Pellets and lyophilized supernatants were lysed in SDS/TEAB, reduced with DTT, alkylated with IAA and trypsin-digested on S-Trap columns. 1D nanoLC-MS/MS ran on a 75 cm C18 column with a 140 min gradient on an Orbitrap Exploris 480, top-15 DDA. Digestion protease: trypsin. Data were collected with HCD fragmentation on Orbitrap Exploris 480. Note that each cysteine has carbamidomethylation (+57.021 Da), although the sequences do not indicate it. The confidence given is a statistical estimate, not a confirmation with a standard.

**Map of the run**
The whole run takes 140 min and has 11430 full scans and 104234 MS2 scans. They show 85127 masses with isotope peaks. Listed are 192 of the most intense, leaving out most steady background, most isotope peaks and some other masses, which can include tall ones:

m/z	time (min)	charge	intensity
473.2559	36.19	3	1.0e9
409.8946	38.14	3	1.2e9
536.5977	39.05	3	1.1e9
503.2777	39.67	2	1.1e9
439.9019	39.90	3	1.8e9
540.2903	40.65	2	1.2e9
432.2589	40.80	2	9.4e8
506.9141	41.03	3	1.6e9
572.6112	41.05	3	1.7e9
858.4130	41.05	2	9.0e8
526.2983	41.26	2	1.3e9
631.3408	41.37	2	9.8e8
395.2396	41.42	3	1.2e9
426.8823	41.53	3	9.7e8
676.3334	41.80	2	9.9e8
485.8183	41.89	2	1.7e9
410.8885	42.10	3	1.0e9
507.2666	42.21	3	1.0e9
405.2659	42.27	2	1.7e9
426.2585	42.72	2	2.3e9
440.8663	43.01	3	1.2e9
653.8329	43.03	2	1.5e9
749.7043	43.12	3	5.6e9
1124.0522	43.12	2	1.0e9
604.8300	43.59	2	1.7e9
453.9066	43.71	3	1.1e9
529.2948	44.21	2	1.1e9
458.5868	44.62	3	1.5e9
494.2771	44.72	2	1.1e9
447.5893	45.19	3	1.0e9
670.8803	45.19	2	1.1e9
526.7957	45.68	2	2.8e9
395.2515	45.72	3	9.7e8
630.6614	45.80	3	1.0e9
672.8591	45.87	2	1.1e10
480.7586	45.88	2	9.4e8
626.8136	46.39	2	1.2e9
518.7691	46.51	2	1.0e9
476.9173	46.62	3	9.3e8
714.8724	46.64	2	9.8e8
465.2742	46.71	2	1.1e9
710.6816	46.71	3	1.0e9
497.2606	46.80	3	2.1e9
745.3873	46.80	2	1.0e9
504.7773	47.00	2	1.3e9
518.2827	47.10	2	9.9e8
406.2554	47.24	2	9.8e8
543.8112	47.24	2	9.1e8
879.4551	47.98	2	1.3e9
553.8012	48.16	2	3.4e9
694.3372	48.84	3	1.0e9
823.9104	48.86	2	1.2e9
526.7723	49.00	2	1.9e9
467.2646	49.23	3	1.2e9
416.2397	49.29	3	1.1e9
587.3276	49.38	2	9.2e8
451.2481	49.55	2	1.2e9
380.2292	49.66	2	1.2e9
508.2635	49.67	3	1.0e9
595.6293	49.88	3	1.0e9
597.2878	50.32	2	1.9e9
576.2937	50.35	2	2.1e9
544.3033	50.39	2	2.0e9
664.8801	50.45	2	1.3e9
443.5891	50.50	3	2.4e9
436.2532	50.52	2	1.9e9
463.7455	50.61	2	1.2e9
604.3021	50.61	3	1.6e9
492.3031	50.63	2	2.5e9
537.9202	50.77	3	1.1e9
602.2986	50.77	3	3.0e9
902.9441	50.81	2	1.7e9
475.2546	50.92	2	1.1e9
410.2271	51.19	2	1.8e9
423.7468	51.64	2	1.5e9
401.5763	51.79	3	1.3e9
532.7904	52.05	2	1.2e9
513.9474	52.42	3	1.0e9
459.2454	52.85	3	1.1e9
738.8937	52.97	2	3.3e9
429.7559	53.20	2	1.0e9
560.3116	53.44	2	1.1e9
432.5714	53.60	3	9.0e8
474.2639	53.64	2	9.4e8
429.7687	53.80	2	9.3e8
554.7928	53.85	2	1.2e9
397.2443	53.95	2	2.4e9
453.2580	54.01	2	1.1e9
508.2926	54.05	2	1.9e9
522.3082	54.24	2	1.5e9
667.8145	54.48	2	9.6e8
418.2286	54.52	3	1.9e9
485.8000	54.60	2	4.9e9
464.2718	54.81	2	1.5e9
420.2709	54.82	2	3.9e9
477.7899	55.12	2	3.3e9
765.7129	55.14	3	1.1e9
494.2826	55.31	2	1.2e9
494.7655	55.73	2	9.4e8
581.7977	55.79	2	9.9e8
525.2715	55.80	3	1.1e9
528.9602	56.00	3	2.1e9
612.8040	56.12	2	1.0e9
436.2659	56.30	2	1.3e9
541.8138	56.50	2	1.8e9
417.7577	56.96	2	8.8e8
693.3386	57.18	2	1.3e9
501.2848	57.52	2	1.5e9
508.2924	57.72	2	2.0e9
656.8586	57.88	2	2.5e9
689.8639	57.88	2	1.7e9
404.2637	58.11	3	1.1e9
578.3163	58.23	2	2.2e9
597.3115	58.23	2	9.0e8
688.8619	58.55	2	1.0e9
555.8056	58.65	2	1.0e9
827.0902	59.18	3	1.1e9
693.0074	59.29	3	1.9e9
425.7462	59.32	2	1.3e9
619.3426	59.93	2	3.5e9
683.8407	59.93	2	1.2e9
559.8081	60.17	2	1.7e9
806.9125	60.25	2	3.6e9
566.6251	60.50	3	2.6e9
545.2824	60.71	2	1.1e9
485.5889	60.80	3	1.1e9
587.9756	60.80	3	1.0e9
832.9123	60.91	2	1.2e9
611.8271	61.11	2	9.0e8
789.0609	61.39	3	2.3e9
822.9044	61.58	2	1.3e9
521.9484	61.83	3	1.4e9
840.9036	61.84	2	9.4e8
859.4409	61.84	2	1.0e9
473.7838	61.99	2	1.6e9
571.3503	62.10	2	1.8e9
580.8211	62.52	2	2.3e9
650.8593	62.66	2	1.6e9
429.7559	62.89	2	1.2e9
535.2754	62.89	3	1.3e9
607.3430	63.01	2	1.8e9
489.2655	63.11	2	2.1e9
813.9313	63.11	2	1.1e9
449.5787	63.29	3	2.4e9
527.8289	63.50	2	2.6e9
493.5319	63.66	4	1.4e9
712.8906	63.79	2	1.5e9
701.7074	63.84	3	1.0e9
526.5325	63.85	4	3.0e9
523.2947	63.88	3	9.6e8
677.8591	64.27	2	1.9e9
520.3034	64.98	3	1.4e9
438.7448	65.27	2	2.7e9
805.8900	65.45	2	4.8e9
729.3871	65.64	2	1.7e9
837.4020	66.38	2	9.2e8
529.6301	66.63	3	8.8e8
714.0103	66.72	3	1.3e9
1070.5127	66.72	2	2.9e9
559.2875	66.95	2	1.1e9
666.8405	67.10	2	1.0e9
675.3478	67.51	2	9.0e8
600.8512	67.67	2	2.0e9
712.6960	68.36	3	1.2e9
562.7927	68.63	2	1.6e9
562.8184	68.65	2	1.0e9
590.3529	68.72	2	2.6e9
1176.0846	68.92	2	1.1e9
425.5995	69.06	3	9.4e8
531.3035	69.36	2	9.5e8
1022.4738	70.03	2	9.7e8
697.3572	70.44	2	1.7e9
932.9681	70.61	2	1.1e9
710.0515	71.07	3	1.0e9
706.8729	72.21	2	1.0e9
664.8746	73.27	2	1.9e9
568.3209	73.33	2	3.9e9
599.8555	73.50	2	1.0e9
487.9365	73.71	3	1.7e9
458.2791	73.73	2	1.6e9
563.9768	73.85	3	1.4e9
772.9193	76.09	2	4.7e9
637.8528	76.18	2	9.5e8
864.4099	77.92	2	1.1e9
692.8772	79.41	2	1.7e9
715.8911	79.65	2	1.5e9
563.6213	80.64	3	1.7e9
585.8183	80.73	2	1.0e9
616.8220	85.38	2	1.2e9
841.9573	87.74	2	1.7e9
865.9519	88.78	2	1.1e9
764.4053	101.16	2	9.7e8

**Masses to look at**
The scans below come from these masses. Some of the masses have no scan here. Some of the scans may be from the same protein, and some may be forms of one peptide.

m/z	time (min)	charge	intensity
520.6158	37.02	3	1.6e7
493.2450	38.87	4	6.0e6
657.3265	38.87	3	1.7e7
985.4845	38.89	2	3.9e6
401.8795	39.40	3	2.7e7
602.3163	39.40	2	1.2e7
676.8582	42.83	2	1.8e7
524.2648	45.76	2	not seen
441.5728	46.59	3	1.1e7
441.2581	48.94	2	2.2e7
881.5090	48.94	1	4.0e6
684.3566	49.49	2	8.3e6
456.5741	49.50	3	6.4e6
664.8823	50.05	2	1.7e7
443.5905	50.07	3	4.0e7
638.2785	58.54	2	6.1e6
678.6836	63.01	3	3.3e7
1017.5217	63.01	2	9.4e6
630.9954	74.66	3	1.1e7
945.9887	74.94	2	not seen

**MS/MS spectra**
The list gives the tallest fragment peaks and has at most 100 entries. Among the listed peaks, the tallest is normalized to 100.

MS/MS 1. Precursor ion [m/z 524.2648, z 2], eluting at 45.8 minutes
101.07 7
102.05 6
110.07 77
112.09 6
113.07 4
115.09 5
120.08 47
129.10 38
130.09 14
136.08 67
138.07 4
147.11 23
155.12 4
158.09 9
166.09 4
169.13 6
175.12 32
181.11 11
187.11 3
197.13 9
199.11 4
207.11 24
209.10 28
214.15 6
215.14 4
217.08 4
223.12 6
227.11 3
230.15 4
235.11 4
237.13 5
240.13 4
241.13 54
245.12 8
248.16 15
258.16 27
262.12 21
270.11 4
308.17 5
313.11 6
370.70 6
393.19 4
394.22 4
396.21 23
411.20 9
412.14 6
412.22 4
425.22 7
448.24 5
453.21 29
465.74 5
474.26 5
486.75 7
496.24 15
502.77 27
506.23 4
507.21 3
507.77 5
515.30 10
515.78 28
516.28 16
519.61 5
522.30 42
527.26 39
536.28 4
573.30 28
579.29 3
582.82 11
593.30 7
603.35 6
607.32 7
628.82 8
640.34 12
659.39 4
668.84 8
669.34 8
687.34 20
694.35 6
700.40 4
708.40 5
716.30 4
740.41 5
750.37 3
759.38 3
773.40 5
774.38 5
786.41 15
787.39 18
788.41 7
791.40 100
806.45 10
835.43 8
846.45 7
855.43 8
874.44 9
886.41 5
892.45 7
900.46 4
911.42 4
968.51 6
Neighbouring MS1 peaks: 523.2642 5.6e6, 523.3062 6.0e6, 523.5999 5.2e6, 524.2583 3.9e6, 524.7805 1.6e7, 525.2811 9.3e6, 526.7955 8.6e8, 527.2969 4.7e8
Fragment matches: y1 (175.12) | y5 (573.30) | y6 (687.34) | y7 (786.41) | y8 (900.46) | b2 (262.12) | y1-NH3 (158.09) | Imm-E (102.05) | Imm-R-NH3 (112.09) | Imm-F (120.08)
Top candidate: FNVNPATER (prob. 0.90)
Source protein: beta-galactosidase (DWX27_02165, A0A3E4KPG3, Bacteroides intestinalis)

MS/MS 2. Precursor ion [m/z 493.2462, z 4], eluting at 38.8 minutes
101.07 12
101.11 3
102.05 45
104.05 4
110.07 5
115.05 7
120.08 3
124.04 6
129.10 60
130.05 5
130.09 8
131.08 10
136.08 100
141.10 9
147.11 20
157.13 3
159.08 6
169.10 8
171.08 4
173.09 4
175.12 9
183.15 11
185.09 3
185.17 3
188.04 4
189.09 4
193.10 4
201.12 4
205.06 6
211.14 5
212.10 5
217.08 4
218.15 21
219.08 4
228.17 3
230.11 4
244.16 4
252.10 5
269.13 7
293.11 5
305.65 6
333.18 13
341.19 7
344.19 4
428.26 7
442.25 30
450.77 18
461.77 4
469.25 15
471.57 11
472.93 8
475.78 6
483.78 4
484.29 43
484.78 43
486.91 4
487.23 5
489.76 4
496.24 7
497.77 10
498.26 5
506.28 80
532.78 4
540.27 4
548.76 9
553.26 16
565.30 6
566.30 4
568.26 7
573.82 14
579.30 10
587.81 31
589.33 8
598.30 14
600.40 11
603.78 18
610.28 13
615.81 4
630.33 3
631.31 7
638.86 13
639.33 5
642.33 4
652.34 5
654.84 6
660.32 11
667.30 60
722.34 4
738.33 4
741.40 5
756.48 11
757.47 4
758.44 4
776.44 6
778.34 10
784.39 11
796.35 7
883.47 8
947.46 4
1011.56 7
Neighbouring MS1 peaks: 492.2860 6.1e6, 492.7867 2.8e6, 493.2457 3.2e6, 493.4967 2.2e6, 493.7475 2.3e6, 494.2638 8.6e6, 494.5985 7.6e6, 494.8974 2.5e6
Fragment matches: y1 (147.11) | y2 (218.15) | y3 (333.18) | y4 (496.24) | y5 (553.26) | y6 (610.28) | y6^2+ (305.65) | y7 (667.30) | y8 (796.35) | b2 (228.17) | b6^2+ (344.19) | b8^2+ (442.25) | b9 (1011.56) | b9^2+ (506.28) | b10^2+ (587.81) | b11^2+ (652.34) | y1-H2O (129.10) | y1-NH3 (130.09) | y2-NH3 (201.12) | y8-H2O (778.34) | b2-NH3 (211.14) | b9-NH3^2+ (497.77) | b10-NH3^2+ (579.30) | a1 (101.11) | int. GG (115.05) | int. ST-H2O (171.08) | int. ST (189.09) | int. YE (293.11) | Imm-Q (101.07) | Imm-E (102.05) | Imm-Y (136.08)
Top candidate: KVDSTRPVQYEGGGYDAK (prob. 0.99)
Source protein: beta-galactosidase (DWX27_02165, A0A3E4KPG3, Bacteroides intestinalis)

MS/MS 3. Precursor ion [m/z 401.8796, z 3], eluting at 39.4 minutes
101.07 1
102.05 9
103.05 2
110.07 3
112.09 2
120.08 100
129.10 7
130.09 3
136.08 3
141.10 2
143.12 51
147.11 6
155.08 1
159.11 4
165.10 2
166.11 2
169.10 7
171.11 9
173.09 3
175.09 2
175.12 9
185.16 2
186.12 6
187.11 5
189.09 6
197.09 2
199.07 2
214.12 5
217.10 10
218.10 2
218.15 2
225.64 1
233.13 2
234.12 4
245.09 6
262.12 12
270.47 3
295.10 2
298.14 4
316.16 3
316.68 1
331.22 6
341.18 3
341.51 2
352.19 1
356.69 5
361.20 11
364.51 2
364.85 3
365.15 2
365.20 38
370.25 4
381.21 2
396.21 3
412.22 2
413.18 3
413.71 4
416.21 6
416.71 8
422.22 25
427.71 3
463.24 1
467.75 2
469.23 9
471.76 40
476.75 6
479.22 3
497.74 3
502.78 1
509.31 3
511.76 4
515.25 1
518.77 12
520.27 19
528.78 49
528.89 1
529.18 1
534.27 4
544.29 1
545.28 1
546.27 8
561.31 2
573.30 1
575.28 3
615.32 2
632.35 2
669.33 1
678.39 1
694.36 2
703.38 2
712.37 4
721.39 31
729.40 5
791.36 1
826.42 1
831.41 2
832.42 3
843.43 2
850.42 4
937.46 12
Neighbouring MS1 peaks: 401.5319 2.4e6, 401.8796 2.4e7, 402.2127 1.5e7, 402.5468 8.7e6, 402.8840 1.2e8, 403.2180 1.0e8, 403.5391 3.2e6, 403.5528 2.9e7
Compared with scan 1, the neutral mass is about 156.10 Da heavier. The peaks in common include that scan's b2 and y1. Moved by the same mass: that scan's y5 to 729.40 (y6 here).
Fragment matches: y1 (175.12) | y2 (331.22) | y2^2+ (166.11) | y4 (561.31) | y5^2+ (316.68) | y6 (729.40) | y6^2+ (365.20) | y7^2+ (422.22) | y8^2+ (471.76) | y9^2+ (528.78) | b2 (262.12) | y4-NH3 (544.29) | y5-NH3 (615.32) | y6-NH3 (712.37) | y6-NH3^2+ (356.69) | y7-NH3 (826.42) | y7-NH3^2+ (413.71) | y9-NH3^2+ (520.27) | b2-NH3 (245.09) | a2 (234.12) | prec-NH3^3+ (396.21) | int. PA-CO (141.10) | int. AT-H2O (155.08) | int. PA (169.10) | int. AT (173.09) | int. NV-CO (186.12) | int. NV (214.12) | Imm-E (102.05) | Imm-R-NH3 (112.09) | Imm-F (120.08)
Top candidate: FNVNPATERR (prob. 0.99)
Source protein: beta-galactosidase (DWX27_02165, A0A3E4KPG3, Bacteroides intestinalis)

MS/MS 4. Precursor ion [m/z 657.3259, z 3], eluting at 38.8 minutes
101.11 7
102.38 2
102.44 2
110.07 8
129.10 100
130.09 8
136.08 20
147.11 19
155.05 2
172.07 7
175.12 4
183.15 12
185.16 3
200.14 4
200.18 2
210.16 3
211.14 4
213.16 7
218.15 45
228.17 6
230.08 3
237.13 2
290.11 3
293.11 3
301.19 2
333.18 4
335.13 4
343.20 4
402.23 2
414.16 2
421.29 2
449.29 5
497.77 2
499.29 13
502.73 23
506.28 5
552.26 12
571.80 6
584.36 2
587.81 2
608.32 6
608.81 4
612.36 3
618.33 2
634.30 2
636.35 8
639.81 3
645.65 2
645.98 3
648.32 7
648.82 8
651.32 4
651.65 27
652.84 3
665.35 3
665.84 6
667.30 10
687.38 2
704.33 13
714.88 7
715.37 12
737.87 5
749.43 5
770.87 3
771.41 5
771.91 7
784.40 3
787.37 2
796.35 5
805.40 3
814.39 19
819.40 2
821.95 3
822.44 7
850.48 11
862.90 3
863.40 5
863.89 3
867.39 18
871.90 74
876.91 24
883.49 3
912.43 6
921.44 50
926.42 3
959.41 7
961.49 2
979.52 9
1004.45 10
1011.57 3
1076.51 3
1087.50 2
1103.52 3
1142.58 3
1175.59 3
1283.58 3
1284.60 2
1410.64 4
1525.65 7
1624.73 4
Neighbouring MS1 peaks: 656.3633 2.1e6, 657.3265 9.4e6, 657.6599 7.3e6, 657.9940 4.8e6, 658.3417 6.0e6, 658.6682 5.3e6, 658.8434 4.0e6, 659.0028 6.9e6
Same neutral mass as scan 2, in a different charge state and at about the same time. The peaks in common include scan 2's b2, b9^2+, b10^2+, y1, y2, y3, y7 and y8.
Fragment matches: y1 (147.11) | y2 (218.15) | y3 (333.18) | y7 (667.30) | y8 (796.35) | y9 (959.41) | y14^2+ (770.87) | y15^2+ (814.39) | y16^2+ (871.90) | y17^2+ (921.44) | b2 (228.17) | b3 (343.20) | b6 (687.38) | b9^2+ (506.28) | b10^2+ (587.81) | b14^2+ (737.87) | b15^2+ (819.40) | b16^2+ (876.91) | b17^2+ (912.43) | y1-H2O (129.10) | y1-NH3 (130.09) | y2-H2O (200.14) | y16-H2O^2+ (862.90) | b2-H2O (210.16) | b2-NH3 (211.14) | b9-NH3^2+ (497.77) | a1 (101.11) | a2 (200.18) | prec-H2O^3+ (651.32) | prec-NH3^3+ (651.65) | int. GGG (172.07) | int. YE (293.11) | int. GGGY (335.13) | Imm-Y (136.08) | y16-H2O^2+ iso1 (863.40)
Top candidate: KVDSTRPVQYEGGGYDAK (prob. 0.99)
Source protein: beta-galactosidase (DWX27_02165, A0A3E4KPG3, Bacteroides intestinalis)

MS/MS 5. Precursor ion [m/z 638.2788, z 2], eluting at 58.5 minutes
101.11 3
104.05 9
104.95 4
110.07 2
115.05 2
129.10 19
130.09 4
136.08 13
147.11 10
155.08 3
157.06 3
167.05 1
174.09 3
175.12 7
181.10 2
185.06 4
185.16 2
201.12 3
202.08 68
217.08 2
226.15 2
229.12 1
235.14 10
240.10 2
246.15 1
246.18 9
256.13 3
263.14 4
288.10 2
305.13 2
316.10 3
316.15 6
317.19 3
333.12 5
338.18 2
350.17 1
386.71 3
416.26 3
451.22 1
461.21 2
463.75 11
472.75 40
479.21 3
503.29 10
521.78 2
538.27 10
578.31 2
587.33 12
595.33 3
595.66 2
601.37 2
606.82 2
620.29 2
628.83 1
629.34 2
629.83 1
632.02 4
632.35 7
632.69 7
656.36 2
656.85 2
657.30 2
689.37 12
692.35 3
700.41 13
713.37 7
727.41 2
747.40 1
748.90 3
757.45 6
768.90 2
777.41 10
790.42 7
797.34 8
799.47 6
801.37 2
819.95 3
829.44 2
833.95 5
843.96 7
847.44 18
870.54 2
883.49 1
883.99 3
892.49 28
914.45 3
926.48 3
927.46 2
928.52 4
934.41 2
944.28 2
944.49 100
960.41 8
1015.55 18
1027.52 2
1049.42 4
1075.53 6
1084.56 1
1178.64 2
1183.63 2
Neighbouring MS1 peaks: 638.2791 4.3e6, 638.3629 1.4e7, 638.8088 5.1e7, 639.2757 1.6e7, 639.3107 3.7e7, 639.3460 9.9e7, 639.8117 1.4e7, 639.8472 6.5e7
Fragment matches: y1 (175.12) | y2 (246.15) | y6 (797.34) | y7 (960.41) | b3 (316.15) | b4 (479.21) | y5-NH3 (620.29) | b2-H2O (185.06) | b4-H2O (461.21) | Imm-M (104.05) | Imm-Y (136.08)
Top candidate: SDIYCPMYAR (prob. 0.90)
Source protein: beta-galactosidase (DWX27_02165, A0A3E4KPG3, Bacteroides intestinalis)
Apparently also in the isolation window: SNMPGTWSVAAR [z=2] - b2 (202.08) | y3 (317.19) | b3 (333.12) | y4 (416.26) | y5 (503.29) | y6 (689.37) | y7 (790.42) | y8 (847.44) | y9 (944.49) | y10 (1075.53)

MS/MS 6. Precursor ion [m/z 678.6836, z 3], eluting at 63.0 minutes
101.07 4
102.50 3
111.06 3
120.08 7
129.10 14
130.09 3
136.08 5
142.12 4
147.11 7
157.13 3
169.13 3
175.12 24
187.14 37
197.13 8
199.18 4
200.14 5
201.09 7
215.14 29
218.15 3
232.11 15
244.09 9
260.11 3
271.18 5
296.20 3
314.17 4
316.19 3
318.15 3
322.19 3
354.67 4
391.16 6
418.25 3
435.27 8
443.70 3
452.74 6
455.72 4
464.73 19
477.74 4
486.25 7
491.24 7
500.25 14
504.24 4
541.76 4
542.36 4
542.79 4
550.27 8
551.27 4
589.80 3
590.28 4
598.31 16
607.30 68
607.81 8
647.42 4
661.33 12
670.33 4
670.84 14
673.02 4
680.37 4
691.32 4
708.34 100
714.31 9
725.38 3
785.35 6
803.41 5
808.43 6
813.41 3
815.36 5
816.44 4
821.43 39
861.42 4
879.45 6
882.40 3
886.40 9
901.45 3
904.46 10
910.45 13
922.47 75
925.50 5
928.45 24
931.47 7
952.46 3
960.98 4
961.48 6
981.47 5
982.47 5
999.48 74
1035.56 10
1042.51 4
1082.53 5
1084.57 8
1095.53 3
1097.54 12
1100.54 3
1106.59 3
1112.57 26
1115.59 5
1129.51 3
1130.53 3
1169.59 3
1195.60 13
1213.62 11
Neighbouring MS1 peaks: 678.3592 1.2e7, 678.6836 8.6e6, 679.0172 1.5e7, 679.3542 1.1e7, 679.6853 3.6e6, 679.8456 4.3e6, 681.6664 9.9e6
Fragment matches: y1 (175.12) | y2 (322.19) | y4 (550.27) | y5 (607.30) | y6 (708.34) | y6^2+ (354.67) | y7 (821.43) | y8 (922.47) | y9 (1035.56) | y10 (1106.59) | y14^2+ (803.41) | y16^2+ (910.45) | y17^2+ (960.98) | b2 (215.14) | b7 (813.41) | b8 (928.45) | b8^2+ (464.73) | b9 (999.48) | b9^2+ (500.25) | b10 (1112.57) | b11 (1213.62) | y6-NH3 (691.32) | y8-H2O (904.46) | y8-H2O^2+ (452.74) | y16-H2O^2+ (901.45) | y17-NH3^2+ (952.46) | b2-H2O (197.13) | b3-H2O (296.20) | b8-H2O^2+ (455.72) | b9-H2O (981.47) | b9-H2O^2+ (491.24) | b11-H2O (1195.60) | b11-H2O^2+ (598.31) | a2 (187.14) | a10 (1084.57) | int. TLT (316.19) | Imm-F (120.08) | y17^2+ iso1 (961.48) | b9-H2O iso1 (982.47)
Top candidate: LTVDRNNDAITLTGNNFR (prob. 0.99)
Source protein: beta-galactosidase (DWX27_02165, A0A3E4KPG3, Bacteroides intestinalis)

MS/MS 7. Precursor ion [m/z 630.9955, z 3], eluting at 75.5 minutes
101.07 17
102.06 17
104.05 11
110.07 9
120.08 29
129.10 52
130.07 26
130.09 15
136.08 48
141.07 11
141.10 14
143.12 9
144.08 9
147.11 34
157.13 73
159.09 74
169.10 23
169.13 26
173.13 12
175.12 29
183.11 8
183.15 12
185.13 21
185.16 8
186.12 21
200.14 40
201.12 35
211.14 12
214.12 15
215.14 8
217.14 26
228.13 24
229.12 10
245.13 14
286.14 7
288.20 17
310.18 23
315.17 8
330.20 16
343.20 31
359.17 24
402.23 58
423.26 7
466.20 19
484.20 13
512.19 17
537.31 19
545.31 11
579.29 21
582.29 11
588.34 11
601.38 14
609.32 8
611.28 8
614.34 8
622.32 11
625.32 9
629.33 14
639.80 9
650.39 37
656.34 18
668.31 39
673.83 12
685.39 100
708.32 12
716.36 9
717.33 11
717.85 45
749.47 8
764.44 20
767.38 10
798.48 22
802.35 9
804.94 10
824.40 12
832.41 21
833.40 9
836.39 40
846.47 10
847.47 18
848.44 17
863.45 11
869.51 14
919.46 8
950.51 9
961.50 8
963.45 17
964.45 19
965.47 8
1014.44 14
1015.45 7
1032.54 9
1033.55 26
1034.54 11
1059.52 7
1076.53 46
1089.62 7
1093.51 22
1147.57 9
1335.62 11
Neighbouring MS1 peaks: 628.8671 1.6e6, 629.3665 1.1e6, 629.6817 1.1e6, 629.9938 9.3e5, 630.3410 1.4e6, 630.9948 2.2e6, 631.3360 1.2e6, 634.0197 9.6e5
Fragment matches: y1 (147.11) | y4 (402.23) | y6 (588.34) | y7 (685.39) | y7^2+ (343.20) | y8 (798.48) | y9 (869.51) | b5 (466.20) | b6 (579.29) | b8 (836.39) | b10 (1093.51) | y1-H2O (129.10) | y1-NH3 (130.09) | prec-NH3^3+ (625.32) | Imm-Q (101.07) | Imm-E (102.06) | Imm-H (110.07) | Imm-W (159.09)
Top candidate: GHEAAIEQWALPSVPASK (prob. 0.99)
Source protein: beta-galactosidase (DWX27_02165, A0A3E4KPG3, Bacteroides intestinalis)

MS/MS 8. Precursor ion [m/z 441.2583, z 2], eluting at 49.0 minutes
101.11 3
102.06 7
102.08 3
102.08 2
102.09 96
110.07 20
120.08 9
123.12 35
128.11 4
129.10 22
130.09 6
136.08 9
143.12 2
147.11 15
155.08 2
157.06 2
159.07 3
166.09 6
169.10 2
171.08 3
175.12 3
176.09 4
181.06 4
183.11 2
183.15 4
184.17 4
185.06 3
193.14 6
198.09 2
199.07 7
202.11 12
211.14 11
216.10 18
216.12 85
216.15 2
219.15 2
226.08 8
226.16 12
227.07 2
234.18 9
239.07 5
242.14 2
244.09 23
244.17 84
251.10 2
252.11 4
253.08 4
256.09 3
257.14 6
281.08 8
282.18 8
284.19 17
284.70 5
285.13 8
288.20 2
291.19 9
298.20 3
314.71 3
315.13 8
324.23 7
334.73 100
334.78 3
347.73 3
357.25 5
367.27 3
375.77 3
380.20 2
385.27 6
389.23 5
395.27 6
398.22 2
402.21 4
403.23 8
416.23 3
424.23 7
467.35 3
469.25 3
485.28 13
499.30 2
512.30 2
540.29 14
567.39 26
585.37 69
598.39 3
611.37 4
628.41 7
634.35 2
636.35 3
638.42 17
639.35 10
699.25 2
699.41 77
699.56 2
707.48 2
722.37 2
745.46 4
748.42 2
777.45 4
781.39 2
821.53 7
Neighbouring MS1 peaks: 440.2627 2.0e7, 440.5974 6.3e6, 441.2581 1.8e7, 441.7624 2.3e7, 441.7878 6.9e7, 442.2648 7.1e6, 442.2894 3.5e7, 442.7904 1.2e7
Fragment matches: y1 (147.11) | y2 (244.17) | y3 (357.25) | y5 (567.39) | y5^2+ (284.19) | y6 (638.42) | b2 (244.09) | b3 (315.13) | y1-H2O (129.10) | y1-NH3 (130.09) | y2-H2O (226.16) | b2-H2O (226.08) | b2-NH3 (227.07) | a2 (216.10) | int. APL (282.18) | int. PLI (324.23) | int. APLI (395.27) | Imm-K (101.11) | Imm-E (102.06)
Top candidate: NEAPLIPK (prob. 0.99)
Source protein: beta-galactosidase (DWX27_02165, A0A3E4KPG3, Bacteroides intestinalis)
Apparently also in the isolation window: HFLAAVPK [z=2] - b2 (285.13) | b3 (398.22) | b5 (540.29) | y6 (598.39) | y7 (745.46)

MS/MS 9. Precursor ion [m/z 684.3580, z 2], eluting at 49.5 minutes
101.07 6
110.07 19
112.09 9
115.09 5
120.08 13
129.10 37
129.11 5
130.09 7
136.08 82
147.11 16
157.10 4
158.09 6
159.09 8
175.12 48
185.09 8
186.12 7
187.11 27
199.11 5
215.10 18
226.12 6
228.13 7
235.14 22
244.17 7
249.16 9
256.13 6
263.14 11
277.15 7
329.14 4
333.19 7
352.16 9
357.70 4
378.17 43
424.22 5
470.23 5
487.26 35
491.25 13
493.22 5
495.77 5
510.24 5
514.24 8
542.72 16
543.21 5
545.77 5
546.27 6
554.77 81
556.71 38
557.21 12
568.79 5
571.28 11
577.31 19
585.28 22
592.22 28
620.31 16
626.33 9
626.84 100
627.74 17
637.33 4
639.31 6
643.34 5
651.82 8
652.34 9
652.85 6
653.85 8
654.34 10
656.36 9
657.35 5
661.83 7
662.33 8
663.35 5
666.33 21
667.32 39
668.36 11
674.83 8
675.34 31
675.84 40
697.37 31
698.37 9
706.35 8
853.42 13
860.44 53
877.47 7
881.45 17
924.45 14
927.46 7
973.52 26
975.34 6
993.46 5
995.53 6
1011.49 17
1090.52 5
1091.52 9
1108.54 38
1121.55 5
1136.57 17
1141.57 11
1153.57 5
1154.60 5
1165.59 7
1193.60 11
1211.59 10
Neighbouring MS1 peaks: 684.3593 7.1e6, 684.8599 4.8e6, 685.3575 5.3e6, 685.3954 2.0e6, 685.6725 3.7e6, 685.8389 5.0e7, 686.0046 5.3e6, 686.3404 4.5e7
Fragment matches: y1 (175.12) | y4 (487.26) | y6^2+ (357.70) | y7 (877.47) | y8^2+ (495.77) | y9^2+ (577.31) | y10^2+ (626.84) | b2 (215.10) | b3 (378.17) | b4 (491.25) | b7 (881.45) | b10 (1193.60) | y1-NH3 (158.09) | y4-NH3 (470.23) | y5-NH3 (626.33) | y6-NH3 (697.37) | y7-NH3 (860.44) | y8-NH3 (973.52) | y9-NH3 (1136.57) | y9-NH3^2+ (568.79) | a2 (187.11) | a10 (1165.59) | prec-H2O^2+ (675.34) | prec-NH3^2+ (675.84) | int. PQ (226.12) | int. VY-CO (235.14) | int. YL-CO (249.16) | int. VY (263.14) | int. YL (277.15) | Imm-Q (101.07) | Imm-R-NH3 (112.09) | Imm-R (129.11) | Imm-Y (136.08)
Top candidate: DVYLYARPQSR (prob. 0.99)
Source protein: beta-galactosidase (DWX27_02165, A0A3E4KPG3, Bacteroides intestinalis)

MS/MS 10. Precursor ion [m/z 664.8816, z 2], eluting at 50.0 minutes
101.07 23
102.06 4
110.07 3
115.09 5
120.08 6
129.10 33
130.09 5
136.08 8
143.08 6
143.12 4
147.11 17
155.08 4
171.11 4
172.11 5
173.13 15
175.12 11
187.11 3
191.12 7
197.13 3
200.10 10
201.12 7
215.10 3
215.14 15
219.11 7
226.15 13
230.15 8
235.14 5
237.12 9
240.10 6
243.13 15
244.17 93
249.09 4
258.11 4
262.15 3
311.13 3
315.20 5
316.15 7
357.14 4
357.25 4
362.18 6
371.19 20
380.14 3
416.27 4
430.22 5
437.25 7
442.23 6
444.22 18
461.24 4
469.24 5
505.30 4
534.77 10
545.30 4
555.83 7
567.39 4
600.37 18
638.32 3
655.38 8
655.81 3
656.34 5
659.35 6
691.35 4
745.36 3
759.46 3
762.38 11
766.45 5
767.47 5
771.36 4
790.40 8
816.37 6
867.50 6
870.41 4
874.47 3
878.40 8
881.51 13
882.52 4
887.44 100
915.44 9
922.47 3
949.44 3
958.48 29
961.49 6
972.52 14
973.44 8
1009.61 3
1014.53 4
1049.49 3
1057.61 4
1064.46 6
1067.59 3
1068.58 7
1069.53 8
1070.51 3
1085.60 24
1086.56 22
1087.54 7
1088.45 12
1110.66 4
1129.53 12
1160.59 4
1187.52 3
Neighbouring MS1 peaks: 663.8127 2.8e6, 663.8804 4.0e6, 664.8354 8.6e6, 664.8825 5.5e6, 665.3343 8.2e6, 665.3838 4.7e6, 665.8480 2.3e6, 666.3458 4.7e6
Relative to scan 8, the neutral mass is about 447.25 Da heavier. Recurring here: that scan's y1, y2, y3 and y5. Moved by the same mass: that scan's b2 to 691.35 (b6 here), b3 to 762.38 (b7 here).
Fragment matches: y1 (147.11) | y2 (244.17) | y3 (357.25) | y5 (567.39) | y7 (767.47) | y8 (881.51) | y9 (1009.61) | y9^2+ (505.30) | y10 (1110.66) | y10^2+ (555.83) | b2 (219.11) | b6 (691.35) | b7 (762.38) | b8^2+ (430.22) | b9 (972.52) | b10 (1085.60) | y1-H2O (129.10) | y1-NH3 (130.09) | y2-H2O (226.15) | b7-NH3 (745.36) | b10-H2O (1067.59) | b10-NH3 (1068.58) | a2 (191.12) | a10 (1057.61) | Imm-E (102.06) | Imm-F (120.08)
Top candidate: AFTKNEAPLIPK (prob. 0.99)
Source protein: beta-galactosidase (DWX27_02165, A0A3E4KPG3, Bacteroides intestinalis)
Apparently also in the isolation window: LEQAPMNEIQR [z=2] - y1 (175.12) | b2 (243.13) | b3 (371.19) | b4 (442.23) | y5 (659.35) | y7 (887.44) | y8 (958.48)

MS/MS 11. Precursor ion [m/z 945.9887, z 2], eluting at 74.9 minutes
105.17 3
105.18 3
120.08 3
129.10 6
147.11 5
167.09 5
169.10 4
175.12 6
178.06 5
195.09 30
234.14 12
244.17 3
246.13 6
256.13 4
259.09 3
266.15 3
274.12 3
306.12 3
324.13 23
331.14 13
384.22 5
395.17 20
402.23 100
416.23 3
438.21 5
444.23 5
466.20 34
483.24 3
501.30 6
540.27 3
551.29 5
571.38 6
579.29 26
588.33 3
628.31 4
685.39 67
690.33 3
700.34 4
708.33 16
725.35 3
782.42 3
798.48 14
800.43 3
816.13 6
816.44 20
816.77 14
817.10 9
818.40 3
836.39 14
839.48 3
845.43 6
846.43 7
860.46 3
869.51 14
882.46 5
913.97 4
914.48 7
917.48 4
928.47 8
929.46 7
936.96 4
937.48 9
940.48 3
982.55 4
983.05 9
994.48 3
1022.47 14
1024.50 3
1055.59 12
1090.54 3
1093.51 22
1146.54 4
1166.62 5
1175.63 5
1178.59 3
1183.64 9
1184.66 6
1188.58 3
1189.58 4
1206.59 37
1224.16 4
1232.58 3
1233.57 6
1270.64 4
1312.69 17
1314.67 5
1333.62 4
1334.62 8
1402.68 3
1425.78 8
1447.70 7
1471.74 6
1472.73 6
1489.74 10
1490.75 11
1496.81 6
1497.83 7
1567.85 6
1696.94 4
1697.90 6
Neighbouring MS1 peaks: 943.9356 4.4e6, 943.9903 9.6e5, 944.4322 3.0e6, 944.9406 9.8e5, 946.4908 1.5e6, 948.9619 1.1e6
Same neutral mass as scan 7, at another charge. Recurring here: that scan's b8, b10, y1, y4, y6, y7, y8 and y9.
Fragment matches: y1 (147.11) | y2 (234.14) | y4 (402.23) | y5 (501.30) | y6 (588.33) | y7 (685.39) | y8 (798.48) | y9 (869.51) | y10 (1055.59) | y11 (1183.64) | y12 (1312.69) | y13 (1425.78) | y14 (1496.81) | y15 (1567.85) | y17^2+ (917.48) | b2 (195.09) | b3 (324.13) | b4 (395.17) | b5 (466.20) | b6 (579.29) | b7 (708.33) | b8 (836.39) | b9 (1022.47) | b10 (1093.51) | b11 (1206.59) | b14 (1489.74) | y1-H2O (129.10) | y4-H2O (384.22) | y11-NH3 (1166.62) | b3-H2O (306.12) | b11-H2O (1188.58) | b14-H2O (1471.74) | a2 (167.09) | a5 (438.21) | a6 (551.29) | a11 (1178.59) | prec-NH3^2+ (937.48) | int. PA (169.10) | int. PAS (256.13) | b11-H2O iso1 (1189.58) | b14-H2O iso1 (1472.73) | b14 iso1 (1490.75) | y14 iso1 (1497.83)
Top candidate: GHEAAIEQWALPSVPASK (prob. 0.99)
Source protein: beta-galactosidase (DWX27_02165, A0A3E4KPG3, Bacteroides intestinalis)

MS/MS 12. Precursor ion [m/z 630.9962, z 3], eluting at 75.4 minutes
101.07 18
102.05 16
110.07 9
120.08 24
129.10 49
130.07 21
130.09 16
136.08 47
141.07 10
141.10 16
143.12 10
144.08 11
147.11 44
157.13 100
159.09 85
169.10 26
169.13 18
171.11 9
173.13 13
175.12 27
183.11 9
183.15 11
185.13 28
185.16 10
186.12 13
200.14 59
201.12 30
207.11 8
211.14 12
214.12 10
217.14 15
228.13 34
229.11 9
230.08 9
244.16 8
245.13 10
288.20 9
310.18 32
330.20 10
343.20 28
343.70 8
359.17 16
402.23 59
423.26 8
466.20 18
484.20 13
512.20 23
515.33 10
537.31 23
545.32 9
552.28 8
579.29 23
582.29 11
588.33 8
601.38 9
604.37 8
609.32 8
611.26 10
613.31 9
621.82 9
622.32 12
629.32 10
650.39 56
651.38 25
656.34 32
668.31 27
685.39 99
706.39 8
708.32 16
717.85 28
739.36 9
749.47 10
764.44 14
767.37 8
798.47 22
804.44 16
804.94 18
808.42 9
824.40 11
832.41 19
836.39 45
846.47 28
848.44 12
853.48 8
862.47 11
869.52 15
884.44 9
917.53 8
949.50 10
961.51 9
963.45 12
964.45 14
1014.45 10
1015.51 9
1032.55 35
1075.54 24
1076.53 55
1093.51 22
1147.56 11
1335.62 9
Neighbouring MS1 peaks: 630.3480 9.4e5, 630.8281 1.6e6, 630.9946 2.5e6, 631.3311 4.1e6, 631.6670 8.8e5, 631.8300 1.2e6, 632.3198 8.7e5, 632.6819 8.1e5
The same precursor as scan 7 and at about the same time. The peaks in common include that scan's b10, y1, y4, y6, y7, y7^2+, y8 and y9.
Fragment matches: y1 (147.11) | y4 (402.23) | y6 (588.33) | y7 (685.39) | y7^2+ (343.20) | y8 (798.47) | y9 (869.52) | b5 (466.20) | b6 (579.29) | b8 (836.39) | b10 (1093.51) | y1-H2O (129.10) | y1-NH3 (130.09) | Imm-Q (101.07) | Imm-E (102.05) | Imm-H (110.07) | Imm-W (159.09)
Top candidate: GHEAAIEQWALPSVPASK (prob. 0.99)
Source protein: beta-galactosidase (DWX27_02165, A0A3E4KPG3, Bacteroides intestinalis)

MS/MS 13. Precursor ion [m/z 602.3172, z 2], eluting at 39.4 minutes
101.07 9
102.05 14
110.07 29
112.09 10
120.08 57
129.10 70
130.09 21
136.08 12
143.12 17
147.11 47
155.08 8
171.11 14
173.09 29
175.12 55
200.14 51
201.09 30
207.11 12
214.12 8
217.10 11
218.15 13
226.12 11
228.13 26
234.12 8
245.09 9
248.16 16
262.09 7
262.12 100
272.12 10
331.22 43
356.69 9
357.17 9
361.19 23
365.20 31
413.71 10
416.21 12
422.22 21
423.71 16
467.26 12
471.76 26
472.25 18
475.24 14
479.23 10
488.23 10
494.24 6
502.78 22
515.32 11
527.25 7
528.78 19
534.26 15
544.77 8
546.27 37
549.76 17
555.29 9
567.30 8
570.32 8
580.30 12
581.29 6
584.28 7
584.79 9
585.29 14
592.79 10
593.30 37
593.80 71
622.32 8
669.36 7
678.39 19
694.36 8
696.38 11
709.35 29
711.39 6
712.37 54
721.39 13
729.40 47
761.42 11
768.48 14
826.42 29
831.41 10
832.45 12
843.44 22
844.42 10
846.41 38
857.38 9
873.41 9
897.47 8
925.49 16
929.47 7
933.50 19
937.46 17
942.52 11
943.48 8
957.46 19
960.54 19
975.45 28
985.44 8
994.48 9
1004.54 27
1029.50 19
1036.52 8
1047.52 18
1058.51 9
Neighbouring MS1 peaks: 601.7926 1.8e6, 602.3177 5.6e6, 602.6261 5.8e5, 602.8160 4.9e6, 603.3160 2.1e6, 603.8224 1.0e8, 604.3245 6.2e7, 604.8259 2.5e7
The same neutral mass as scan 3, at another charge and at about the same time. Shared peaks include that scan's b2, y1, y2, y6, y6^2+, y7^2+, y8^2+ and y9^2+.
Fragment matches: y1 (175.12) | y2 (331.22) | y6 (729.40) | y6^2+ (365.20) | y7 (843.44) | y7^2+ (422.22) | y8 (942.52) | y8^2+ (471.76) | y9^2+ (528.78) | b2 (262.12) | b3 (361.19) | b4 (475.24) | b8 (873.41) | b9 (1029.50) | y6-H2O (711.39) | y6-NH3 (712.37) | y6-NH3^2+ (356.69) | y7-NH3 (826.42) | y7-NH3^2+ (413.71) | y8-NH3 (925.49) | b2-NH3 (245.09) | a2 (234.12) | prec-NH3^2+ (593.80) | int. PATER (555.29) | Imm-E (102.05) | Imm-R-NH3 (112.09) | Imm-F (120.08)
Top candidate: FNVNPATERR (prob. 0.99)
Source protein: beta-galactosidase (DWX27_02165, A0A3E4KPG3, Bacteroides intestinalis)
Apparently also in the isolation window: NLEHSFEQAK [z=2] - y1 (147.11) | y2 (218.15) | b2 (228.13) | b3 (357.17) | b4 (494.24) | y5 (622.32) | y6 (709.35) | y7 (846.41) | b7 (857.38) | y8 (975.45) | b8 (985.44)

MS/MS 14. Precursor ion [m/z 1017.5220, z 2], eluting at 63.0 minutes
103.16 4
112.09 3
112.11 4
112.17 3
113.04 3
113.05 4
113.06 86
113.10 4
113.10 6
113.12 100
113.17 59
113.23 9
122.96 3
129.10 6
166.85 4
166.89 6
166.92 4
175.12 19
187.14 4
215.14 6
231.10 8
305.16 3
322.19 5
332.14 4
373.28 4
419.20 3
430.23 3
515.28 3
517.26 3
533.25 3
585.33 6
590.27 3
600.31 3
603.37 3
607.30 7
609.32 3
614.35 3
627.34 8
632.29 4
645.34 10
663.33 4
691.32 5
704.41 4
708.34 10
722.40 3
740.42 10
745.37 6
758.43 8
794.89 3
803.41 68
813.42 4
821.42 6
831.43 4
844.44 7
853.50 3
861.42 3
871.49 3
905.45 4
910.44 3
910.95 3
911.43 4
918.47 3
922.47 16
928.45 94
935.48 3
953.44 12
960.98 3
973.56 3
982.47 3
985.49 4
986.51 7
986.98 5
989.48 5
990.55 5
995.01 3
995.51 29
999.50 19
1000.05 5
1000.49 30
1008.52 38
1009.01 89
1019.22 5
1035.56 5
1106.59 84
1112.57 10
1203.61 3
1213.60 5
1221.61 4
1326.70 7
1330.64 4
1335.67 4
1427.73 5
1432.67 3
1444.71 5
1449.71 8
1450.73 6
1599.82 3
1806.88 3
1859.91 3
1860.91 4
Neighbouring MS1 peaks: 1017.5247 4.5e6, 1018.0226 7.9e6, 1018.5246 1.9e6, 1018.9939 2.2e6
Same neutral mass as scan 6, in a different charge state and at about the same time. The peaks in common include scan 6's y6, y7, y8, y9, y10, y14^2+, y16^2+ and y17^2+.
Fragment matches: y1 (175.12) | y2 (322.19) | y5 (607.30) | y6 (708.34) | y7 (821.42) | y8 (922.47) | y9 (1035.56) | y10 (1106.59) | y11 (1221.61) | y12 (1335.67) | y13 (1449.71) | y14^2+ (803.41) | y16^2+ (910.44) | y17^2+ (960.98) | b2 (215.14) | b5 (585.33) | b7 (813.42) | b8 (928.45) | b9 (999.50) | b10 (1112.57) | b11 (1213.60) | b12 (1326.70) | b13 (1427.73) | b17 (1859.91) | y2-NH3 (305.16) | y3-NH3 (419.20) | y4-NH3 (533.25) | y5-NH3 (590.27) | y6-NH3 (691.32) | y8-NH3 (905.45) | y11-H2O (1203.61) | y13-NH3 (1432.67) | y14-NH3^2+ (794.89) | b8-NH3 (911.43) | b9-NH3 (982.47) | a2 (187.14) | prec-H2O^2+ (1008.52) | prec-NH3^2+ (1009.01) | Imm-R-NH3 (112.09) | y16^2+ iso1 (910.95) | b17 iso1 (1860.91)
Top candidate: LTVDRNNDAITLTGNNFR (prob. 0.99)
Source protein: beta-galactosidase (DWX27_02165, A0A3E4KPG3, Bacteroides intestinalis)

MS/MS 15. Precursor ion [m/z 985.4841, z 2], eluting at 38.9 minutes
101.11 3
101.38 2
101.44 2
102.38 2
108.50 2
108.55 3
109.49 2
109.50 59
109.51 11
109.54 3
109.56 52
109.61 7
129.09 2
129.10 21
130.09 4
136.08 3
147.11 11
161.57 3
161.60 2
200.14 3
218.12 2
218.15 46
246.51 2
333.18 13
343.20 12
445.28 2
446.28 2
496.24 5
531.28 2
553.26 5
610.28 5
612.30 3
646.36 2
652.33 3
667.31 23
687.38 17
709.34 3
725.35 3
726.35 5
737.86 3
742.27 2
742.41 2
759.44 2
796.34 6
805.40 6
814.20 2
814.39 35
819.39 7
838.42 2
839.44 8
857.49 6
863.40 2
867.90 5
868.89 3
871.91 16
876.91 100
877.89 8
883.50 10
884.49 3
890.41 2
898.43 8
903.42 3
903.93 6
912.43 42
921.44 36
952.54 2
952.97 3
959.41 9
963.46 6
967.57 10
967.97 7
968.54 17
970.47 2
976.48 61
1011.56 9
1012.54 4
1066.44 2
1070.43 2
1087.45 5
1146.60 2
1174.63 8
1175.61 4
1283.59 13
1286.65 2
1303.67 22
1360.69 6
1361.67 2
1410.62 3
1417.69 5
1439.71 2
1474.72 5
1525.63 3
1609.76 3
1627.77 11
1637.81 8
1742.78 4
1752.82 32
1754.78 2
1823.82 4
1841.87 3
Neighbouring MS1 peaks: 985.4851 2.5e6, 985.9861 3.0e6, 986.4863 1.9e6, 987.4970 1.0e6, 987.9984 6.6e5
The same neutral mass as scan 2, in a different charge state and at about the same time. Recurring here: scan 2's y1, y2, y3, y4, y5, y6, y7 and y8.
Fragment matches: y1 (147.11) | y2 (218.15) | y3 (333.18) | y4 (496.24) | y5 (553.26) | y6 (610.28) | y7 (667.31) | y8 (796.34) | y9 (959.41) | y10 (1087.45) | y12 (1283.59) | y13 (1439.71) | y15 (1627.77) | y15^2+ (814.39) | y16 (1742.78) | y16^2+ (871.91) | y17 (1841.87) | y17^2+ (921.44) | b3 (343.20) | b5 (531.28) | b6 (687.38) | b8 (883.50) | b9 (1011.56) | b10 (1174.63) | b11 (1303.67) | b11^2+ (652.33) | b12 (1360.69) | b13 (1417.69) | b14 (1474.72) | b14^2+ (737.86) | b15 (1637.81) | b15^2+ (819.39) | b16 (1752.82) | b16^2+ (876.91) | b17^2+ (912.43) | y1-H2O (129.10) | y1-NH3 (130.09) | y2-H2O (200.14) | y10-NH3 (1070.43) | y15-H2O (1609.76) | y16-NH3^2+ (863.40) | b11-NH3 (1286.65) | b16-H2O^2+ (867.90) | b17-H2O^2+ (903.42) | b17-NH3^2+ (903.93) | a1 (101.11) | prec-H2O^2+ (976.48) | Imm-Y (136.08)
Top candidate: KVDSTRPVQYEGGGYDAK (prob. 0.99)
Source protein: beta-galactosidase (DWX27_02165, A0A3E4KPG3, Bacteroides intestinalis)

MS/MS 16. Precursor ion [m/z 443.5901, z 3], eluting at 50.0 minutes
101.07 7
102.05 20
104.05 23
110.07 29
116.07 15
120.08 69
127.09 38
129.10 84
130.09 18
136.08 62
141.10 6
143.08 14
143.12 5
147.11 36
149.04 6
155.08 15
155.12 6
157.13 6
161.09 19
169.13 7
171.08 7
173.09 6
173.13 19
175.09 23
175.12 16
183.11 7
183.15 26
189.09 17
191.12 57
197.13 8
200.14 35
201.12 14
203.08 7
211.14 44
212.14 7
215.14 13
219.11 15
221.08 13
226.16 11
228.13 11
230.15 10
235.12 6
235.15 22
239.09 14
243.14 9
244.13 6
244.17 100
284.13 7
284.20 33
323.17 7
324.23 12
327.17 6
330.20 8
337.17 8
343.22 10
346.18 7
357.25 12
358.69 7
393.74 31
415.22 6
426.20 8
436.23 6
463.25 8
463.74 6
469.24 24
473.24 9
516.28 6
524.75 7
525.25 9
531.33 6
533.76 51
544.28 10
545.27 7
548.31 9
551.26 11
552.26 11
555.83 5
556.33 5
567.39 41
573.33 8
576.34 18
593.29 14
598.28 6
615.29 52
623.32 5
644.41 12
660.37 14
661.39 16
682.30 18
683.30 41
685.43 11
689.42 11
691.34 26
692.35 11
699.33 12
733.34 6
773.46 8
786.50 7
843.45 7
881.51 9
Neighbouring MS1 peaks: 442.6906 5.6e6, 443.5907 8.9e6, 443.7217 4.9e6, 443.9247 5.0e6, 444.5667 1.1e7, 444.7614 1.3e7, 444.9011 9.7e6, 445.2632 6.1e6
Same neutral mass as scan 10, at another charge and at about the same time. Recurring here: scan 10's b2, b6, y1, y2, y3, y5, y8 and y10^2+.
Fragment matches: y1 (147.11) | y2 (244.17) | y3 (357.25) | y5 (567.39) | y5^2+ (284.20) | y8 (881.51) | y10^2+ (555.83) | b2 (219.11) | b6 (691.34) | b6^2+ (346.18) | y1-H2O (129.10) | y1-NH3 (130.09) | y2-H2O (226.16) | b5-NH3 (545.27) | b6-H2O^2+ (337.17) | a2 (191.12) | int. PLI (324.23) | Imm-E (102.05) | Imm-F (120.08) | y10^2+ iso1 (556.33)
Top candidate: AFTKNEAPLIPK (prob. 0.99)
Source protein: beta-galactosidase (DWX27_02165, A0A3E4KPG3, Bacteroides intestinalis)

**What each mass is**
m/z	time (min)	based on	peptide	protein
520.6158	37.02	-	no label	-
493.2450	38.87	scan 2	KVDSTRPVQYEGGGYDAK	beta-galactosidase (A0A3E4KPG3)
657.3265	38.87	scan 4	KVDSTRPVQYEGGGYDAK	beta-galactosidase (A0A3E4KPG3)
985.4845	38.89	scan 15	KVDSTRPVQYEGGGYDAK	beta-galactosidase (A0A3E4KPG3)
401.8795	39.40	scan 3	FNVNPATERR	beta-galactosidase (A0A3E4KPG3)
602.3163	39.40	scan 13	FNVNPATERR	beta-galactosidase (A0A3E4KPG3)
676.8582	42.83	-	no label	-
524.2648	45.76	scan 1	FNVNPATER	beta-galactosidase (A0A3E4KPG3)
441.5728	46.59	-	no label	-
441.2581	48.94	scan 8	NEAPLIPK	beta-galactosidase (A0A3E4KPG3)
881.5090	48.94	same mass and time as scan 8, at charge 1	NEAPLIPK	beta-galactosidase (A0A3E4KPG3)
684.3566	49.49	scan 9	DVYLYARPQSR	beta-galactosidase (A0A3E4KPG3)
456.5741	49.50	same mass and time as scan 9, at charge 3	DVYLYARPQSR	beta-galactosidase (A0A3E4KPG3)
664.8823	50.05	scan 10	AFTKNEAPLIPK	beta-galactosidase (A0A3E4KPG3)
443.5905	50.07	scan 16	AFTKNEAPLIPK	beta-galactosidase (A0A3E4KPG3)
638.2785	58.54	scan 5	SDIYCPMYAR	beta-galactosidase (A0A3E4KPG3)
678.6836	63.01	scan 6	LTVDRNNDAITLTGNNFR	beta-galactosidase (A0A3E4KPG3)
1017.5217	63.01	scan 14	LTVDRNNDAITLTGNNFR	beta-galactosidase (A0A3E4KPG3)
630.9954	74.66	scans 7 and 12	GHEAAIEQWALPSVPASK	beta-galactosidase (A0A3E4KPG3)
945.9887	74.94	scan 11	GHEAAIEQWALPSVPASK	beta-galactosidase (A0A3E4KPG3)

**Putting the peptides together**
- Scans 1, 2, 3, 4, 5, 6, 7, 8, 9, 10, 11, 12, 13, 14, 15 and 16: 9 peptides of beta-galactosidase (DWX27_02165, A0A3E4KPG3, Bacteroides intestinalis). These scans cover residues 63-72, 234-244, 494-521, 710-739 and 748-765 of its 1050 residues.